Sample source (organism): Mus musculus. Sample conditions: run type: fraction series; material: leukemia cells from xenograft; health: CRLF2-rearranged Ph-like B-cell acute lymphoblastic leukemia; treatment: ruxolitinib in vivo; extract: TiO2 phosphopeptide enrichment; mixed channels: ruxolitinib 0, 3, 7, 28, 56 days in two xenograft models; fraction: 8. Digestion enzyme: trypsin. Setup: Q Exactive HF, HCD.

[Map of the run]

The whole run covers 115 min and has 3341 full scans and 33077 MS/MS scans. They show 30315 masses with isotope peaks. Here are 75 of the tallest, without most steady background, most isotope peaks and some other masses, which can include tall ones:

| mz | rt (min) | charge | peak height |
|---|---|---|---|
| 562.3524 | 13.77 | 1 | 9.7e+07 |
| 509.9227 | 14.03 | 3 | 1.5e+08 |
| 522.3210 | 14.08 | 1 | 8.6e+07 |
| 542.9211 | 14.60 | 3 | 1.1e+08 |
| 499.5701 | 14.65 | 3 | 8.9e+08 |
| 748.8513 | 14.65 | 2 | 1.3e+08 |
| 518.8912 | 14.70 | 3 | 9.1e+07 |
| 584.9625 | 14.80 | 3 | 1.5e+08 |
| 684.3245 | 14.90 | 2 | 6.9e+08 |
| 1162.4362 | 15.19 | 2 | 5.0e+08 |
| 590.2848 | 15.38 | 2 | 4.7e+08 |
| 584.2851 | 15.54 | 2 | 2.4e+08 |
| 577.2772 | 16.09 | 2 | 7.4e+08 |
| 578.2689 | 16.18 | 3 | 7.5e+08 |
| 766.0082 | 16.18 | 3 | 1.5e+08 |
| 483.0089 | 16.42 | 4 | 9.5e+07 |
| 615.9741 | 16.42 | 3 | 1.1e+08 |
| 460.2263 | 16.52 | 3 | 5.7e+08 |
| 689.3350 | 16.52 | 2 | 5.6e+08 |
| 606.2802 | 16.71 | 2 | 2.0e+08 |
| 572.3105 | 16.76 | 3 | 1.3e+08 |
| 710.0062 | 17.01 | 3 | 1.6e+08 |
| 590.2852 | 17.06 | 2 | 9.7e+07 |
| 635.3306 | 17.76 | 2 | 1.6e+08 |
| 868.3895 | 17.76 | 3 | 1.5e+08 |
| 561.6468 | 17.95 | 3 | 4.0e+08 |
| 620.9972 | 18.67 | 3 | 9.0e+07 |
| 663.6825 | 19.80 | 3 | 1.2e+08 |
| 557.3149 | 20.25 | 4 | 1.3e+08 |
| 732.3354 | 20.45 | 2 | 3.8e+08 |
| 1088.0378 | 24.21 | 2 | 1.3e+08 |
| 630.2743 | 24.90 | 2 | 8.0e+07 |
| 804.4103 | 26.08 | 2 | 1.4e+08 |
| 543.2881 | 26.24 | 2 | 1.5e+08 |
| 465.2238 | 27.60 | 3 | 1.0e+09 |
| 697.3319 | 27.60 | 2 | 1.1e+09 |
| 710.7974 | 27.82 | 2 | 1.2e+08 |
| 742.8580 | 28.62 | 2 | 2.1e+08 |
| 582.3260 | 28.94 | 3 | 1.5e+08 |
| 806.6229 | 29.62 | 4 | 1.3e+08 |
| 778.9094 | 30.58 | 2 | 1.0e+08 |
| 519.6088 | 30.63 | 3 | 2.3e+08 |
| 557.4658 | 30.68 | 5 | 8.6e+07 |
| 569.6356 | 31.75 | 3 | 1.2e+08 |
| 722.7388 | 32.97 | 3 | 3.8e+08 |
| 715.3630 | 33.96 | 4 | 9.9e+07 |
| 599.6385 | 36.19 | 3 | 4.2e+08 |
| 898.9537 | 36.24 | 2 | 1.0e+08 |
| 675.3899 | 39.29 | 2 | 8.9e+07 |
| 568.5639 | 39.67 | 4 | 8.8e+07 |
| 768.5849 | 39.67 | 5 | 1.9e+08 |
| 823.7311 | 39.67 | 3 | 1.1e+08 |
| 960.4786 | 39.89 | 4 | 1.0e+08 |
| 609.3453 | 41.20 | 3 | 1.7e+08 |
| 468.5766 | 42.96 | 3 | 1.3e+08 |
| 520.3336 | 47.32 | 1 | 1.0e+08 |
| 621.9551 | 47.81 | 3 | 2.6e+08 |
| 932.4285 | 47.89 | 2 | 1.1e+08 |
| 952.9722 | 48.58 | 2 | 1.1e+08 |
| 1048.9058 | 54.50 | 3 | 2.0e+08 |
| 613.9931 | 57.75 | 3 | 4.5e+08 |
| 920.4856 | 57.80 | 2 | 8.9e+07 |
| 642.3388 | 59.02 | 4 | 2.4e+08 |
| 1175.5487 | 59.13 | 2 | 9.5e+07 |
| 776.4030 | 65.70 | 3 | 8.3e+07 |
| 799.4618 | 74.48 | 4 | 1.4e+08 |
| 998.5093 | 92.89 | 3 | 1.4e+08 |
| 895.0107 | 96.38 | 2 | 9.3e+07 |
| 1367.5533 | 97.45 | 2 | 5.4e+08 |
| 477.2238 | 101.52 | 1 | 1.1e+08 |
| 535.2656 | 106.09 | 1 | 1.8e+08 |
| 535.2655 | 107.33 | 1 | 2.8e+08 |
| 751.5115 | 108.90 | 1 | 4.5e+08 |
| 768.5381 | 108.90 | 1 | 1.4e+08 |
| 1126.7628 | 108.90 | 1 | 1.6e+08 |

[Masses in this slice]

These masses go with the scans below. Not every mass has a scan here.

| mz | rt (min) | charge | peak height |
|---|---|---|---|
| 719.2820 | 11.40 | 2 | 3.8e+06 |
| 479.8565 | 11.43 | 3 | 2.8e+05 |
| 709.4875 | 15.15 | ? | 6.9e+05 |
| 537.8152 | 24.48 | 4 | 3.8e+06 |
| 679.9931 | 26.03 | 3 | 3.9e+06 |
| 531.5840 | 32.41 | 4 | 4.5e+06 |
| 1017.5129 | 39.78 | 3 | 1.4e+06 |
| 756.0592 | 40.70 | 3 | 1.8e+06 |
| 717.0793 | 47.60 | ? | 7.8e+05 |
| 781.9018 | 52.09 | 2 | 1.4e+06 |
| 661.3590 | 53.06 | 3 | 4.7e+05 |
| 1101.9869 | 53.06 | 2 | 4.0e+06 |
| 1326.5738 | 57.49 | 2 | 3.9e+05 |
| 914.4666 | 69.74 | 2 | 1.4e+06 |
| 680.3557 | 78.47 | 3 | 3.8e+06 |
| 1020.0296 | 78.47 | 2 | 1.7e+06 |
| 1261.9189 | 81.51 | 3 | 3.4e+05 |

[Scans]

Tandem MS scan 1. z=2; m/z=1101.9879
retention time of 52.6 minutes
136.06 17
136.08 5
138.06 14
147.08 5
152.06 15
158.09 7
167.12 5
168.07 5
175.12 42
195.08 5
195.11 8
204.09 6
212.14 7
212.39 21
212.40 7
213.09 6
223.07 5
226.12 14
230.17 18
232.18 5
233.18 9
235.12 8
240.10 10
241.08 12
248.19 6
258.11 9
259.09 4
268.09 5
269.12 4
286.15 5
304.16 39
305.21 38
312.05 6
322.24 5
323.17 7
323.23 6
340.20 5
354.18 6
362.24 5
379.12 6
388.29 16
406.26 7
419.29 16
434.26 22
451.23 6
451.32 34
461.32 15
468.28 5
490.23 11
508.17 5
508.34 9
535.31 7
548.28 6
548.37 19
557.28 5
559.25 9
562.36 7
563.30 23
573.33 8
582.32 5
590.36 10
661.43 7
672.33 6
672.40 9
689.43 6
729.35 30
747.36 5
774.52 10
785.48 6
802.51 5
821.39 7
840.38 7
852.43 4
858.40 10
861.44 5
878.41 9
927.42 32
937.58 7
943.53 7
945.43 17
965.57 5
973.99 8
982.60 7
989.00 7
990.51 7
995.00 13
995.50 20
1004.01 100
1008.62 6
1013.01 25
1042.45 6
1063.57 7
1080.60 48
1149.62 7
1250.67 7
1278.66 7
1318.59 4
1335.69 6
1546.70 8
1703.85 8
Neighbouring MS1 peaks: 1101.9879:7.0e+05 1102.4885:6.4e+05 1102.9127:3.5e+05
Ion assignments: 136.08 (imm Y); 158.09 (y1-NH3); 175.12 (y1); 286.15 (y2-H2O); 304.16 (y2); 305.21 (intact tag); 461.32 (b1); 490.23 (y4); 559.25 (y5-H3PO4); 562.36 (a2); 573.33 (b2-NH3); 590.36 (b2); 661.43 (a3); 672.33 (y6-H3PO4); 672.40 (b3-NH3); 689.43 (b3); 729.35 (y7-H3PO4); 774.52 (a4); 785.48 (b4-NH3); 802.51 (b4); 858.40 (y8-H3PO4); 937.58 (a5); 965.57 (b5); 1063.57 (b6-NH3); 1080.60 (b6); 1149.62 (b7-H3PO4); 1278.66 (b8-H3PO4); 1335.69 (b9-H3PO4)
Call: (tmtpro)-REVLYDS(ph)EGLS(ph)ADER (secure, 99%)

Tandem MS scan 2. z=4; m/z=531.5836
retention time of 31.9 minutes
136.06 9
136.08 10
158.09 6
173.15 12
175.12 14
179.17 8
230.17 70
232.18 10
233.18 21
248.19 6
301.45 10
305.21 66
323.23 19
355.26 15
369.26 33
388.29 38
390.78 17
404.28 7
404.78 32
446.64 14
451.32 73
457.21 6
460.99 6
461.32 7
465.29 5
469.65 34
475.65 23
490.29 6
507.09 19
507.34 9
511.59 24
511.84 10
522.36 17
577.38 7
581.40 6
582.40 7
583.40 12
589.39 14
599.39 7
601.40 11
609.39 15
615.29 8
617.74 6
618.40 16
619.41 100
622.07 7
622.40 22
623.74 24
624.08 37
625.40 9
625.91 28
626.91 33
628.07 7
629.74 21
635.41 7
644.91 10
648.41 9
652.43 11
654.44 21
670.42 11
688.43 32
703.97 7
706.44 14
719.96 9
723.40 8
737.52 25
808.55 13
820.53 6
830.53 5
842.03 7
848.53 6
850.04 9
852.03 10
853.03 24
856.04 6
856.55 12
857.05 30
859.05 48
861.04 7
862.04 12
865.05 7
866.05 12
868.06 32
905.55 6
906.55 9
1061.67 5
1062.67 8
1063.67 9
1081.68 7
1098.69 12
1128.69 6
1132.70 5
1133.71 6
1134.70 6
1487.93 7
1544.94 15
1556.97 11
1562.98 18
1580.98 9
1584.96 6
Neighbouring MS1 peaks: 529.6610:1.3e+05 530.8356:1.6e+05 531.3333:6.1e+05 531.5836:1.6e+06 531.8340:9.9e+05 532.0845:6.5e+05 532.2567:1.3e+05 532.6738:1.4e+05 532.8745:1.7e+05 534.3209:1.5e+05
Ion assignments: 305.21 (intact tag); 369.26 (b1^2); 404.78 (b2^2); 446.64 (b4^3); 451.32 (y1); 507.09 (precursor-H3PO4^4); 507.34 (precursor-H3PO4^4 iso1); 522.36 (y2); 601.40 (y3-H2O); 609.39 (y6-H3PO4^2); 619.41 (y3); 644.91 (y7-H3PO4^2); 688.43 (y4-H3PO4); 703.97 (b5-H3PO4^2); 737.52 (b1); 808.55 (b2)
Call: (tmtpro)-K(tmtpro)APK(tmtpro)S(ph)PAK(tmtpro) (secure, 99%)

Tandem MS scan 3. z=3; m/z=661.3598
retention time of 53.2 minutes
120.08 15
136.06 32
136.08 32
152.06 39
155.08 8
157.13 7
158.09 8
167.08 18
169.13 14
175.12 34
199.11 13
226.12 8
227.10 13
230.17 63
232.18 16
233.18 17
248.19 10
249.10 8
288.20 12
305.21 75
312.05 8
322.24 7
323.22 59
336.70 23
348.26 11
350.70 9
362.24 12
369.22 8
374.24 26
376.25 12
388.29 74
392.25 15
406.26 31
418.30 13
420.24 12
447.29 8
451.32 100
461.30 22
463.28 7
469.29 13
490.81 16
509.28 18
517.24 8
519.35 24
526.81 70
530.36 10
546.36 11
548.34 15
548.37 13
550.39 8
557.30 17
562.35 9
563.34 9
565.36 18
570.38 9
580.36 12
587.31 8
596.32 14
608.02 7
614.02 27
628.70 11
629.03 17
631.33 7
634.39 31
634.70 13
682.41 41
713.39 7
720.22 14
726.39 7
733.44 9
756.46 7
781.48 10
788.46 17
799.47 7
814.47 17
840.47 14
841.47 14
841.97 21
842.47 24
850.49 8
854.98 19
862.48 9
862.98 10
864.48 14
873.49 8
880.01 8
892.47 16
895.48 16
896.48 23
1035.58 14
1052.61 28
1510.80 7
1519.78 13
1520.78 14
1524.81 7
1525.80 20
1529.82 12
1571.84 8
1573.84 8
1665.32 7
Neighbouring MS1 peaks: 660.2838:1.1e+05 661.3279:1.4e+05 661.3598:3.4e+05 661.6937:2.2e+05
Ion assignments: 136.08 (imm Y); 305.21 (intact tag); 406.26 (b1); 451.32 (y1); 469.29 (b5^2); 519.35 (b2); 526.81 (b6^2); 548.34 (y2-NH3); 565.36 (y2); 628.70 (precursor-H3PO4^3); 629.03 (precursor-H3PO4^3 iso1); 634.39 (y3-H3PO4); 682.41 (b3); 781.48 (b4); 1035.58 (b6-NH3); 1052.61 (b6)
Call: (tmtpro)-TIYVRDPTS(ph)NK(tmtpro) (probable, 90%); (tmtpro)-TIYVRDPT(ph)SNK(tmtpro) (outside chance, 5%)
The fragments leave the site open.

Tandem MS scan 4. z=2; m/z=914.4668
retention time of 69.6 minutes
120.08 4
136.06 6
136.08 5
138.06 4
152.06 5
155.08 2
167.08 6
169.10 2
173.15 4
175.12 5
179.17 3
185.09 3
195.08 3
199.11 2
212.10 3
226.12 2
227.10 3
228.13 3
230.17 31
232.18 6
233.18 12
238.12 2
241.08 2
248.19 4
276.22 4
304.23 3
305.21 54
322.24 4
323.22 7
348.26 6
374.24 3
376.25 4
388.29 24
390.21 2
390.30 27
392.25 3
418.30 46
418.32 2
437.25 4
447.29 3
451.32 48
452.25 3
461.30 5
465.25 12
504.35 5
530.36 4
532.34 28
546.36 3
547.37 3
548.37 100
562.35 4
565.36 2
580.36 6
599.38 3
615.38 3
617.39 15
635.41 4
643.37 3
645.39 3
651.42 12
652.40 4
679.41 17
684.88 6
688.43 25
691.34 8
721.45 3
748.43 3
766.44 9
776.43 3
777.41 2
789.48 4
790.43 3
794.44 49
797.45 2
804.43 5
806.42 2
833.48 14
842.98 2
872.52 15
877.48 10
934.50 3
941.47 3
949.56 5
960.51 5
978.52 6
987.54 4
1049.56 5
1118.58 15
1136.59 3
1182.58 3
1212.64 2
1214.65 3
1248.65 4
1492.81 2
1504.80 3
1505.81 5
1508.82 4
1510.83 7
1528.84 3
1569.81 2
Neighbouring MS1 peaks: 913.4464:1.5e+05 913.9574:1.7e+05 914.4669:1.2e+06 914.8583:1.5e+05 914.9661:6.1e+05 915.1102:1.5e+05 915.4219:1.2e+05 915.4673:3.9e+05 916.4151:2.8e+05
Ion assignments: 120.08 (imm F); 305.21 (intact tag); 390.30 (a1); 418.30 (b1); 451.32 (y1); 504.35 (a2); 530.36 (y2-H2O); 532.34 (b2); 548.37 (y2); 617.39 (y3-H3PO4); 651.42 (a3); 679.41 (b3); 688.43 (y4-H3PO4); 766.44 (a4); 776.43 (b4-H2O); 777.41 (b4-NH3); 789.48 (y5-H3PO4); 794.44 (b4); 877.48 (b5-CH4SO); 941.47 (b5); 978.52 (b6-CH4SO); 1049.56 (b7-CH4SO); 1182.58 (b8-H3PO4)
Call: (tmtpro)-LNFDM(ox)TAS(ph)PK(tmtpro) (favoured, 80%); (tmtpro)-LNFDM(ox)T(ph)ASPK(tmtpro) (outside chance, 20%)
The fragments leave the site open.

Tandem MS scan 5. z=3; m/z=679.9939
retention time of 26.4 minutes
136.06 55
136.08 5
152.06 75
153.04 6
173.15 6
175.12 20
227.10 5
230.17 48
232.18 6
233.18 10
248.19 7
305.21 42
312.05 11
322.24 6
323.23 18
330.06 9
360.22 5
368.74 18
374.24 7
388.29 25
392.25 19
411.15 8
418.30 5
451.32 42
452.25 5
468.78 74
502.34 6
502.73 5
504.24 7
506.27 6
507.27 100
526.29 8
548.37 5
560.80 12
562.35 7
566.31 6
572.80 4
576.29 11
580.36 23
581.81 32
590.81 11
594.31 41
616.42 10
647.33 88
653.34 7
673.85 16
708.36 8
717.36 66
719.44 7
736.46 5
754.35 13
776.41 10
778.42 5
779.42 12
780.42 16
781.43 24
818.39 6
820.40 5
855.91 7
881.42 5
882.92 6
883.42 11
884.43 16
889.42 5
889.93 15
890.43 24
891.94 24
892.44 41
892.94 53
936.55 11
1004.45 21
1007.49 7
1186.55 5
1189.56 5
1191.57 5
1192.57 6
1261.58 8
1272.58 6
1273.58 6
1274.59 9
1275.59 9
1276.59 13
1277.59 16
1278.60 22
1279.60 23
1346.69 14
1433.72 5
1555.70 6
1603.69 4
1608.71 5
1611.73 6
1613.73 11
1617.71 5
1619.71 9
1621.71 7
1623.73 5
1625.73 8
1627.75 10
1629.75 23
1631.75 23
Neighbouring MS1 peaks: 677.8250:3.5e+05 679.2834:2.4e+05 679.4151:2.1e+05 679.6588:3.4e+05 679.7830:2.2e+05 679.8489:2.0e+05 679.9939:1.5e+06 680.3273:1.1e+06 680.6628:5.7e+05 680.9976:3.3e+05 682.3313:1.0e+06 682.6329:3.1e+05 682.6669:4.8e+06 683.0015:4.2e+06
Ion assignments: no assignments
Call: not identified

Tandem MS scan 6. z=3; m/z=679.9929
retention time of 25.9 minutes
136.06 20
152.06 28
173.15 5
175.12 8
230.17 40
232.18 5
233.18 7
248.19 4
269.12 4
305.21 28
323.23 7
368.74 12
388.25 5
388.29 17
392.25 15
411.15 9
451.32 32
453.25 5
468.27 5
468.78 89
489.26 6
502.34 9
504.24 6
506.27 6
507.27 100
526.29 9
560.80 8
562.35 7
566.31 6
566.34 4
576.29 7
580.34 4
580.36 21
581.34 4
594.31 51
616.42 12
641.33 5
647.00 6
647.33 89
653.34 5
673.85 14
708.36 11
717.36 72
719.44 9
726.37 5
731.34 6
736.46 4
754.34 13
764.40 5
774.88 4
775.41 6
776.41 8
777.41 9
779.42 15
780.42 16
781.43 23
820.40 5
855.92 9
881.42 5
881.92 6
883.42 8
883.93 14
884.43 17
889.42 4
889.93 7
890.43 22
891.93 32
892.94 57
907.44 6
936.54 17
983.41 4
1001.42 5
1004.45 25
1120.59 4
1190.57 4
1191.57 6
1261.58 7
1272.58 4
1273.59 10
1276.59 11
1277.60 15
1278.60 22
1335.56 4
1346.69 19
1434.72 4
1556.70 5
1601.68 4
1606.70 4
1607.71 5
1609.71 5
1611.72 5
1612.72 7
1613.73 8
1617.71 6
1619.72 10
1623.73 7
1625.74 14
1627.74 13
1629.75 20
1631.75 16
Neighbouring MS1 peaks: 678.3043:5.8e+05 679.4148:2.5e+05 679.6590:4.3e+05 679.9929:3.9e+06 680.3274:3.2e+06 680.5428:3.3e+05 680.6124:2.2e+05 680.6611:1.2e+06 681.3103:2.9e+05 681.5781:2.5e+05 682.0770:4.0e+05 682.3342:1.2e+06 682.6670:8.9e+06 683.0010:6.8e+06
Ion assignments: no assignments
Call: none found

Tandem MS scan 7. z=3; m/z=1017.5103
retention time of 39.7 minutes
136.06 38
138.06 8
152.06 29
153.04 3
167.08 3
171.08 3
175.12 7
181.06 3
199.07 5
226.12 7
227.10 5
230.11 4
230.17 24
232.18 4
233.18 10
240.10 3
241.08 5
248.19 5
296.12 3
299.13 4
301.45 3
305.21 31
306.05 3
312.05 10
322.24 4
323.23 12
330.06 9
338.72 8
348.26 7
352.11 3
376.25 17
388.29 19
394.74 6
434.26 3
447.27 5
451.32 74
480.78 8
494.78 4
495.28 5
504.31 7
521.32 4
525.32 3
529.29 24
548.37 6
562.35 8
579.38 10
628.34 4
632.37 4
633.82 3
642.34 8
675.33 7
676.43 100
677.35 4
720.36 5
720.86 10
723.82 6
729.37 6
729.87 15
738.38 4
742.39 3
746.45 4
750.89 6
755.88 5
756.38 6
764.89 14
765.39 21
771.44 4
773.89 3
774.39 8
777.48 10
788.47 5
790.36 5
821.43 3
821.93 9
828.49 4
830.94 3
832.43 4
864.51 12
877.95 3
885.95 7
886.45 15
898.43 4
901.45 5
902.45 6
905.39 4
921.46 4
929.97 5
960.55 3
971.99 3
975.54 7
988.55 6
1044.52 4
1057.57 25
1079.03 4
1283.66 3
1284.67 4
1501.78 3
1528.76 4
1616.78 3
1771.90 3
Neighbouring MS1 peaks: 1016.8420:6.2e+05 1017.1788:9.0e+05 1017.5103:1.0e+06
Ion assignments: 226.12 (internal PQ); 227.10 (internal PE); 230.11 (internal TQ); 305.21 (intact tag); 338.72 (y3^2); 348.26 (a1); 376.25 (b1); 394.74 (b4^2); 451.32 (y1); 494.78 (b6^2); 495.28 (b6^2 iso1); 504.31 (b2); 529.29 (b7-H3PO4^2); 562.35 (y2-NH3); 579.38 (y2); 632.37 (b3); 642.34 (b9-H3PO4^2); 676.43 (y3); 771.44 (b4-NH3); 777.48 (y4); 788.47 (b4); 821.43 (b13-H3PO4^2); 821.93 (b13-H3PO4^2 iso1); 864.51 (y5); 885.95 (b14-H3PO4^2); 886.45 (b14-H3PO4^2 iso1); 960.55 (a6); 975.54 (y6-NH3); 988.55 (b6); 1057.57 (b7-H3PO4); 1283.66 (b9-H3PO4); 1284.67 (b9-H3PO4 iso1)
Call: (tmtpro)-AQQRAES(ph)PETSAVESTQSTPQK(tmtpro) isolated at M+2 (probable, 90%); (tmtpro)-AQQRAES(ph)PETSAVESTQ(deam)STPQK(tmtpro) isolated at M+1 (outside chance, 5%)
The extra dalton could be deamidation or an isotope peak.

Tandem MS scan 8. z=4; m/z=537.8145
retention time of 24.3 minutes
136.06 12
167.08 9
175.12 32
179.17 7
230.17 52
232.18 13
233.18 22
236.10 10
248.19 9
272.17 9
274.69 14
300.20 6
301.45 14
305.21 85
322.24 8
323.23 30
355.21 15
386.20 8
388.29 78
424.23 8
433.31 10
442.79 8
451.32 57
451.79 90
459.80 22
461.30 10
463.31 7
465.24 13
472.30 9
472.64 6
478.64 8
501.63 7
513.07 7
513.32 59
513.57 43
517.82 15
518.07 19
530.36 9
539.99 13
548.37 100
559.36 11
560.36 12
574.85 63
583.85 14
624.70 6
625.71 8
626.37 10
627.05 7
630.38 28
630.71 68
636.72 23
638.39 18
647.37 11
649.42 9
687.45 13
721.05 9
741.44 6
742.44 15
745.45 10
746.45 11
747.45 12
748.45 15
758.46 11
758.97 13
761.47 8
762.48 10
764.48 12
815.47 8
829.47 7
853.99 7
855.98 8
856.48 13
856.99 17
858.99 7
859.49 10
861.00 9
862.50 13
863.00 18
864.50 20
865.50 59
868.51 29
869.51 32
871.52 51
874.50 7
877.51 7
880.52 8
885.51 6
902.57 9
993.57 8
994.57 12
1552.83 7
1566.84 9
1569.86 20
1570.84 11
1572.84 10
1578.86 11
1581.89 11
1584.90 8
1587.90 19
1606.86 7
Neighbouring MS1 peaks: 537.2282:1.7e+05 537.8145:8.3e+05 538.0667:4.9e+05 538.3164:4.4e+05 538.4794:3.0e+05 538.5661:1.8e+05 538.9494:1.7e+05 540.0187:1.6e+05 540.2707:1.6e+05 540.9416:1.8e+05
Ion assignments: 274.69 (y2^2); 305.21 (intact tag); 355.21 (internal PTR); 433.31 (y1-H2O); 442.79 (y5-H2O^2); 451.32 (y1); 451.79 (y5^2); 513.32 (precursor-H3PO4^4); 513.57 (precursor-H3PO4^4 iso1); 530.36 (y2-H2O); 548.37 (y2); 574.85 (b5-H3PO4^2); 647.37 (b3); 687.45 (y3-NH3); 742.44 (y7-H2O^2); 902.57 (y5)
Call: (ac)-GDK(tmtpro)K(tmtpro)S(ph)PTRPK(tmtpro) (probable, 90%)

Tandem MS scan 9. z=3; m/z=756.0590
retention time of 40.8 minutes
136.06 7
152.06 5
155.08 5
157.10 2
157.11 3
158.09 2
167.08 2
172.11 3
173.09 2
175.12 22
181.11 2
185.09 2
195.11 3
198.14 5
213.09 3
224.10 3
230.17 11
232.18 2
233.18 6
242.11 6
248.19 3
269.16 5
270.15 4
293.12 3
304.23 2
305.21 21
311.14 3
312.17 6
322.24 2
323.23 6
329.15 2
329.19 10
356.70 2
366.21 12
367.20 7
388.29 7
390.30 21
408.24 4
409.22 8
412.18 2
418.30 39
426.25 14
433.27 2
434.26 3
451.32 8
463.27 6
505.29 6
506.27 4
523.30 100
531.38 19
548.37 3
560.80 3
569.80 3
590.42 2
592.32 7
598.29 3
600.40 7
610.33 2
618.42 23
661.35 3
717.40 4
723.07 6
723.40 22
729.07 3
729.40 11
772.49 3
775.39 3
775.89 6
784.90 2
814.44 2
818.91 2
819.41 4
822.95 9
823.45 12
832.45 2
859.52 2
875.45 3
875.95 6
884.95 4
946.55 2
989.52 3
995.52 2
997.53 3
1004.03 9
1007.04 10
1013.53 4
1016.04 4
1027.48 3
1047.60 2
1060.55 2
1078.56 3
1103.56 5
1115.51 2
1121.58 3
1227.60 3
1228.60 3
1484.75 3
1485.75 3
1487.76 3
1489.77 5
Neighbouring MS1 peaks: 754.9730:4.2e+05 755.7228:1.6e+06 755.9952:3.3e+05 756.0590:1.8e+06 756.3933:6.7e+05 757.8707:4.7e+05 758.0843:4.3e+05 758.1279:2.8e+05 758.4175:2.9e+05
Ion assignments: 155.08 (internal PG); 157.10 (internal SP-CO); 157.11 (y1-H2O); 158.09 (y1-NH3); 167.08 (internal SP-H2O); 175.12 (y1); 185.09 (internal SP); 195.11 (internal PP); 224.10 (internal SPG-H2O); 242.11 (internal SPG); 305.21 (intact tag); 312.17 (y3-NH3); 329.15 (internal SPGS); 329.19 (y3); 390.30 (a1); 408.24 (y4-H2O); 409.22 (y4-NH3); 418.30 (b1); 426.25 (y4); 506.27 (y5-NH3); 523.30 (y5); 531.38 (b2); 560.80 (y11-H3PO4^2); 590.42 (a3); 592.32 (y6-H3PO4); 600.40 (b3-H2O); 618.42 (b3); 723.07 (precursor-H3PO4^3); 723.40 (precursor-H3PO4^3 iso1); 772.49 (b5); 775.39 (y16-H3PO4^2); 775.89 (y16-H3PO4^2 iso1); 818.91 (y17-H3PO4^2); 819.41 (y17-H3PO4^2 iso1); 822.95 (b14-H3PO4^2); 823.45 (b14-H3PO4^2 iso1); 859.52 (b6); 875.45 (y18-H3PO4^2); 875.95 (y18-H3PO4^2 iso1); 946.55 (b7); 1047.60 (b8)
Call: (tmtpro)-IISPGSSTPSSTRS(ph)PPPGR isolated at M+1 (uncertain, 60%); (tmtpro)-IISPGSSTPSS(ph)TRSPPPGR isolated at M+1 (outside chance, 10%); (tmtpro)-IISPGSSTPS(ph)STRSPPPGR isolated at M+1 (outside chance, 10%); (tmtpro)-IISPGSSTPSST(ph)RSPPPGR isolated at M+1 (outside chance, 5%)
The fragments leave the site open.

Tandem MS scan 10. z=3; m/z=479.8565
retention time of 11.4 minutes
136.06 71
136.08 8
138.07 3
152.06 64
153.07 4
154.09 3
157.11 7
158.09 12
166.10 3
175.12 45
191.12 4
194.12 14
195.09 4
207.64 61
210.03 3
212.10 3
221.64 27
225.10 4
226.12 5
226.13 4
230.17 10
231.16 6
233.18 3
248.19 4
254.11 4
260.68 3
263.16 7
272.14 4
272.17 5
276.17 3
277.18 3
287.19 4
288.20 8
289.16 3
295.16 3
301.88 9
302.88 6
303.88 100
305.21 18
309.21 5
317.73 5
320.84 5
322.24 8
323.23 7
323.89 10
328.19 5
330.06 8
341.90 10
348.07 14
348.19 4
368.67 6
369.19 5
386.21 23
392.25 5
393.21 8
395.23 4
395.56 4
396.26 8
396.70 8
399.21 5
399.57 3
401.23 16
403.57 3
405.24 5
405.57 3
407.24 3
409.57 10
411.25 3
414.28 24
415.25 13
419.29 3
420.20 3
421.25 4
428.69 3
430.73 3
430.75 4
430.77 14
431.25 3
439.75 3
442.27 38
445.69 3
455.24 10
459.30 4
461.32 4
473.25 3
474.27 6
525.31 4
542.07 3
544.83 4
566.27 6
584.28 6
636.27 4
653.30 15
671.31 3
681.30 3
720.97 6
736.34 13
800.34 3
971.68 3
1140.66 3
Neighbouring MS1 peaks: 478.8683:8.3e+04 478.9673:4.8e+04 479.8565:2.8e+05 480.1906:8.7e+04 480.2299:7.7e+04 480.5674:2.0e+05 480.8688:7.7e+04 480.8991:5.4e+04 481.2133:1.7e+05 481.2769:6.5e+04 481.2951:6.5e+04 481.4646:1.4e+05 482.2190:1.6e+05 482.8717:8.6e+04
Ion assignments: 157.11 (y1-H2O); 158.09 (y1-NH3); 175.12 (y1); 221.64 (b1^2); 272.14 (y2-NH3); 289.16 (y2); 295.16 (b2^2); 305.21 (intact tag); 369.19 (y3-NH3); 386.21 (y3); 414.28 (a1); 442.27 (b1); 455.24 (y4-H3PO4); 525.31 (b2-CH4SO); 584.28 (y5-H3PO4)
Call: (tmtpro)-HM(ox)S(ph)ES(ph)PNR (secure, 99%)

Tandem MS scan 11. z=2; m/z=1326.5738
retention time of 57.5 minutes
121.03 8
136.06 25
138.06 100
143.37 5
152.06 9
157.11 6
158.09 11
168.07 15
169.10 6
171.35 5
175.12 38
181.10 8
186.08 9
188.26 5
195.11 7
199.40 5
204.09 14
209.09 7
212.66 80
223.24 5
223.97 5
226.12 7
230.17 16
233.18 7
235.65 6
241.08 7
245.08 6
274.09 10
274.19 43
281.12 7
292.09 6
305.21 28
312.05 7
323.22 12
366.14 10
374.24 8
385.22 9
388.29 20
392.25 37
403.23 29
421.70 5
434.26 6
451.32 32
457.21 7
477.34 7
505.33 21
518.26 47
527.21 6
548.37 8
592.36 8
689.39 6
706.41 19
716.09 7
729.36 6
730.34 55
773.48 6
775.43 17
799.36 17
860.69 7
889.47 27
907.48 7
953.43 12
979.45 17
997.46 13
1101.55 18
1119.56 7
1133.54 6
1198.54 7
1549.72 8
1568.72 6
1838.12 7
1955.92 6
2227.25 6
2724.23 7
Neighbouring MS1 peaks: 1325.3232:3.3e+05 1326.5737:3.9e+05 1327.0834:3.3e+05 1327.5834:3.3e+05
Ion assignments: 157.11 (y1-H2O); 158.09 (y1-NH3); 175.12 (y1); 274.19 (y2); 305.21 (intact tag); 385.22 (y3-H2O); 392.25 (b1); 403.23 (y3); 477.34 (a2); 505.33 (b2); 518.26 (y4); 592.36 (b3); 689.39 (b4-NH3); 706.41 (b4); 730.34 (y6); 775.43 (b5-H2O); 799.36 (y7-H3PO4); 889.47 (b6-H2O); 907.48 (b6); 997.46 (y9-H3PO4); 1101.55 (b8-H2O); 1119.56 (b8)
Call: (tmtpro)-SLSNSNPDISGT(ph)PTS(ph)PDDEVR (uncertain, 50%); (tmtpro)-SLSNSNPDIS(ph)GTPTS(ph)PDDEVR (uncertain, 45%)
The fragments leave the site open.

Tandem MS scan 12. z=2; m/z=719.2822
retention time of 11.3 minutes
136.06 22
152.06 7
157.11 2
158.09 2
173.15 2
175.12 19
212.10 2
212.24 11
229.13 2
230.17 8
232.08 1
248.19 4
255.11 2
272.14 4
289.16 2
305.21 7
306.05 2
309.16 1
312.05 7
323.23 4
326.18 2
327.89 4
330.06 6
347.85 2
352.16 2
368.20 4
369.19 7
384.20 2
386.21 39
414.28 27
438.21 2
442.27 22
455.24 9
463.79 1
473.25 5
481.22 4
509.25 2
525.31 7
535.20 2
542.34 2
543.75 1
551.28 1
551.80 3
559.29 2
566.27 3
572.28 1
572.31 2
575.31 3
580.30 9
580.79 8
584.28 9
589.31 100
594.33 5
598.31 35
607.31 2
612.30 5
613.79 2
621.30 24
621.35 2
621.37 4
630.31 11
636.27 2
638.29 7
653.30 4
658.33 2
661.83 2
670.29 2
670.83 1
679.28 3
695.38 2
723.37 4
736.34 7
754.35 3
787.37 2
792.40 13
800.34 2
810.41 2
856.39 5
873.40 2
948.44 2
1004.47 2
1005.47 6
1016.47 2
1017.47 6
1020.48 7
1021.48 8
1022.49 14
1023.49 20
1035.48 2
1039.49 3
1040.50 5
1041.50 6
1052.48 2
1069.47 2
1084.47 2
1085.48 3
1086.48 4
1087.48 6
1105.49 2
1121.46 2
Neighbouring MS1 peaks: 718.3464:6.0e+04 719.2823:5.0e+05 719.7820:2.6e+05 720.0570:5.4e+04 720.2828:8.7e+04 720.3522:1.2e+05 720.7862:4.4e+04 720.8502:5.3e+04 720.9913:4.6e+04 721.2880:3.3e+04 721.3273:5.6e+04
Same neutral mass as scan 10, at another charge and at about the same time. The peaks in common include scan 10's b1, y1, y2 and y3.
Ion assignments: 157.11 (y1-H2O); 158.09 (y1-NH3); 175.12 (y1); 272.14 (y2-NH3); 289.16 (y2); 305.21 (intact tag); 368.20 (y3-H2O); 369.19 (y3-NH3); 386.21 (y3); 414.28 (a1); 442.27 (b1); 455.24 (y4-H3PO4); 525.31 (b2-CH4SO); 535.20 (y4-H2O); 584.28 (y5-H3PO4); 589.31 (b2); 658.33 (b3-H3PO4); 670.29 (precursor-H3PO4^2); 787.37 (b4-H3PO4)
Call: (tmtpro)-HM(ox)S(ph)ES(ph)PNR (secure, 99%)

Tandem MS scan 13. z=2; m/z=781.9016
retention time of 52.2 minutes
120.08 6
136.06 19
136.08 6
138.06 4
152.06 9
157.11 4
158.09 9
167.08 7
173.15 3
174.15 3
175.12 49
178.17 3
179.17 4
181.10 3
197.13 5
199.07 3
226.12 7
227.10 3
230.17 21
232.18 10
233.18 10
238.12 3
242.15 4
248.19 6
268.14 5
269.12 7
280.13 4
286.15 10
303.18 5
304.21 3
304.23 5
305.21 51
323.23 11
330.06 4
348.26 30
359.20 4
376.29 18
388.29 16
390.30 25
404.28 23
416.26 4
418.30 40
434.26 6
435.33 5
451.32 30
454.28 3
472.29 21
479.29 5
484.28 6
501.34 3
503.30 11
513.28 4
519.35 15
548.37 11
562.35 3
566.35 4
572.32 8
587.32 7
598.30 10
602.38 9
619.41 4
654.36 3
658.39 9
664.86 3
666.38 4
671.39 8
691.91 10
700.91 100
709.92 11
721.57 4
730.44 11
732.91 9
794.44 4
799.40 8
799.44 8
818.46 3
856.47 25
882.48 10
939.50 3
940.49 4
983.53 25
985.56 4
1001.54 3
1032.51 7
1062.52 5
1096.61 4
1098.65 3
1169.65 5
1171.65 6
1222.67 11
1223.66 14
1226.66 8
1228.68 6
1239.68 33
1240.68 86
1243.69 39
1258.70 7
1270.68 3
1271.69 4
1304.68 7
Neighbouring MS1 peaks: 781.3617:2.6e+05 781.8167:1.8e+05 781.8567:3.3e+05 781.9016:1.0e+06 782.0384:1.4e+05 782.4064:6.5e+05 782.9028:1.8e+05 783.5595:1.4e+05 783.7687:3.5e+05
Ion assignments: 157.11 (y1-H2O); 158.09 (y1-NH3); 175.12 (y1); 286.15 (y2-NH3); 303.18 (y2); 305.21 (intact tag); 390.30 (a1); 416.26 (y3); 418.30 (b1); 501.34 (b2-H2O); 503.30 (y4); 519.35 (b2); 572.32 (y5-H3PO4); 602.38 (b3-CH4SO); 666.38 (b3); 671.39 (y6-H3PO4); 730.44 (b4-CH4SO); 732.91 (precursor-H3PO4^2); 794.44 (b4); 799.44 (y7-H3PO4)
Call: (tmtpro)-LTM(ox)QVS(ph)SLQR (probable, 95%)

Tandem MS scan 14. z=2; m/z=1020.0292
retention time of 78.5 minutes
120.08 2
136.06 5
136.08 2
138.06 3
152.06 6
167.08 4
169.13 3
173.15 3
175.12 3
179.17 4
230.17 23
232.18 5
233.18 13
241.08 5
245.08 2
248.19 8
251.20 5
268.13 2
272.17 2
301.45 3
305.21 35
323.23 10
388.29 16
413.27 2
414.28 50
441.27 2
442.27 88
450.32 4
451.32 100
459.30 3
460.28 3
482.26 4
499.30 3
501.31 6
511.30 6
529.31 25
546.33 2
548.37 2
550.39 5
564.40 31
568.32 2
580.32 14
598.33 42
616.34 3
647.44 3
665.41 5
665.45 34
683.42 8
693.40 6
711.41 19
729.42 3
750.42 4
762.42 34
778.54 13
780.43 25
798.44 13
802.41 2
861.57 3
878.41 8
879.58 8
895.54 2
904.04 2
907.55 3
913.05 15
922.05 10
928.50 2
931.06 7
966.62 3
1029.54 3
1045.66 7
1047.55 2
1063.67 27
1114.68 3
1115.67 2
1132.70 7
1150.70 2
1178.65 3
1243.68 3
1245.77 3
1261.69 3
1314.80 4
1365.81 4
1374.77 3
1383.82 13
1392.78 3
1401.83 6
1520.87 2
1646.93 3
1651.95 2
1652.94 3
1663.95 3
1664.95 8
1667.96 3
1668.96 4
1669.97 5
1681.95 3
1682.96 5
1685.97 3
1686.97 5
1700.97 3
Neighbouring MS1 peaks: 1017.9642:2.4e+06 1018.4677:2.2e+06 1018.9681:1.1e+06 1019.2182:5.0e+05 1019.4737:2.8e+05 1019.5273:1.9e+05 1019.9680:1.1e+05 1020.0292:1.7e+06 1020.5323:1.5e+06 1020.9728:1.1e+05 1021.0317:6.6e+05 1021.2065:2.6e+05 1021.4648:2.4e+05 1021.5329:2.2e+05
Ion assignments: 305.21 (intact tag); 414.28 (a1); 442.27 (b1); 451.32 (y1); 501.31 (a2); 511.30 (b2-H2O); 529.31 (b2); 564.40 (y2); 598.33 (b3-H3PO4); 647.44 (y3-H2O); 665.45 (y3); 711.41 (b4-H3PO4); 778.54 (y4); 861.57 (y5-H2O); 878.41 (b5-H3PO4); 879.58 (y5); 966.62 (y6); 1045.66 (y7-H2O); 1063.67 (y7); 1132.70 (y8-H3PO4); 1245.77 (y9-H3PO4)
Call: (tmtpro)-HSS(ph)IS(ph)PSTLTLK(tmtpro) (probable, 95%)

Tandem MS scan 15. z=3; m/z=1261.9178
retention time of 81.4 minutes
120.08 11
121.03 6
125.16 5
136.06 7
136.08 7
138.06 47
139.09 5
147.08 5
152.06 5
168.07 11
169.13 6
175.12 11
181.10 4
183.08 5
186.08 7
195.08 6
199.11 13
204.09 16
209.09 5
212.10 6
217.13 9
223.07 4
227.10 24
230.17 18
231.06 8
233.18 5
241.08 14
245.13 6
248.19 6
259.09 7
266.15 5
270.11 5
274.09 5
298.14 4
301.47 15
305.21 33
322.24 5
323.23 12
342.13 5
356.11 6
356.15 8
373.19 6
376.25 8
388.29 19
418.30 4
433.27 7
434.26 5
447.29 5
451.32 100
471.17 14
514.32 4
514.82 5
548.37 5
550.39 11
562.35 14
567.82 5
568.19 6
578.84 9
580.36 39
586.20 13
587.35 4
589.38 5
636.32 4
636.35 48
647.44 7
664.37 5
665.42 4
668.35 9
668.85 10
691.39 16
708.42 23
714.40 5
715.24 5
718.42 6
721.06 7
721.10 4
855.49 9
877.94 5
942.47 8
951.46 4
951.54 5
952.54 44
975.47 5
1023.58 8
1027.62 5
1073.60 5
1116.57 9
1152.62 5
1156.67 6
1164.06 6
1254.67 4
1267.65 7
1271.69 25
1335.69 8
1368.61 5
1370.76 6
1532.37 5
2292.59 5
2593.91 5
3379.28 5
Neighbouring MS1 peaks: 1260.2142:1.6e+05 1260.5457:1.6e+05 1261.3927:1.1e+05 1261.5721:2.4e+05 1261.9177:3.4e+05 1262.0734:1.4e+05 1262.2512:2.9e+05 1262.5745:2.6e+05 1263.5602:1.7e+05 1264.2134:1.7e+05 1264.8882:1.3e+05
Ion assignments: 120.08 (imm F); 298.14 (internal EAP); 305.21 (intact tag); 356.15 (internal EEP); 373.19 (internal PFQ); 433.27 (b1); 451.32 (y1); 471.17 (internal PEED); 562.35 (y2-H2O); 580.36 (y2); 586.20 (internal PEEDD); 589.38 (b2); 668.35 (b8^2); 668.85 (b8^2 iso1); 691.39 (y3-NH3); 708.42 (y3); 715.24 (internal PEEDDE); 718.42 (b3); 855.49 (y4); 952.54 (y5); 1023.58 (y6); 1027.62 (b6-CH4SO); 1073.60 (b6-H2O); 1152.62 (y7); 1156.67 (b7-CH4SO); 1267.65 (y8); 1271.69 (b8-CH4SO); 1335.69 (b8); 1370.76 (b9-CH4SO)
Call: (tmtpro)-QREM(ox)LLEDVGS(ph)EEEPEEDDEAPFQEK(tmtpro) isolated at M+1 (probable, 90%)

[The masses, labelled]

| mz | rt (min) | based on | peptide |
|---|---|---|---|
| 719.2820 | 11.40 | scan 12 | (tmtpro)-HM(ox)S(ph)ES(ph)PNR |
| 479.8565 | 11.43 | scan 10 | (tmtpro)-HM(ox)S(ph)ES(ph)PNR |
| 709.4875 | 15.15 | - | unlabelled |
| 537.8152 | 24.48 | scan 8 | (ac)-GDK(tmtpro)K(tmtpro)S(ph)PTRPK(tmtpro) |
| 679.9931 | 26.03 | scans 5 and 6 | unlabelled |
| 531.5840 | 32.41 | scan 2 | (tmtpro)-K(tmtpro)APK(tmtpro)S(ph)PAK(tmtpro) |
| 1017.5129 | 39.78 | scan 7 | (tmtpro)-AQQRAES(ph)PETSAVESTQSTPQK(tmtpro) isolated at M+2 |
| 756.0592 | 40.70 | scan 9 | (tmtpro)-IISPGSSTPSSTRS(ph)PPPGR isolated at M+1 (site uncertain) |
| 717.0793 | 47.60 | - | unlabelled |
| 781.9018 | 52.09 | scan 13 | (tmtpro)-LTM(ox)QVS(ph)SLQR |
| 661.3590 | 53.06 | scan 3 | (tmtpro)-TIYVRDPTS(ph)NK(tmtpro) (site uncertain) |
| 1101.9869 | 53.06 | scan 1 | (tmtpro)-REVLYDS(ph)EGLS(ph)ADER |
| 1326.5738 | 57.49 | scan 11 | (tmtpro)-SLSNSNPDISGT(ph)PTS(ph)PDDEVR (site uncertain) |
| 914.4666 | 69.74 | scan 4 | (tmtpro)-LNFDM(ox)TAS(ph)PK(tmtpro) (site uncertain) |
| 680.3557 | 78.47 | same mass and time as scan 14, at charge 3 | (tmtpro)-HSS(ph)IS(ph)PSTLTLK(tmtpro) |
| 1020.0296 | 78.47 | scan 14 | (tmtpro)-HSS(ph)IS(ph)PSTLTLK(tmtpro) |
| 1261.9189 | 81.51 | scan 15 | (tmtpro)-QREM(ox)LLEDVGS(ph)EEEPEEDDEAPFQEK(tmtpro) isolated at M+1 |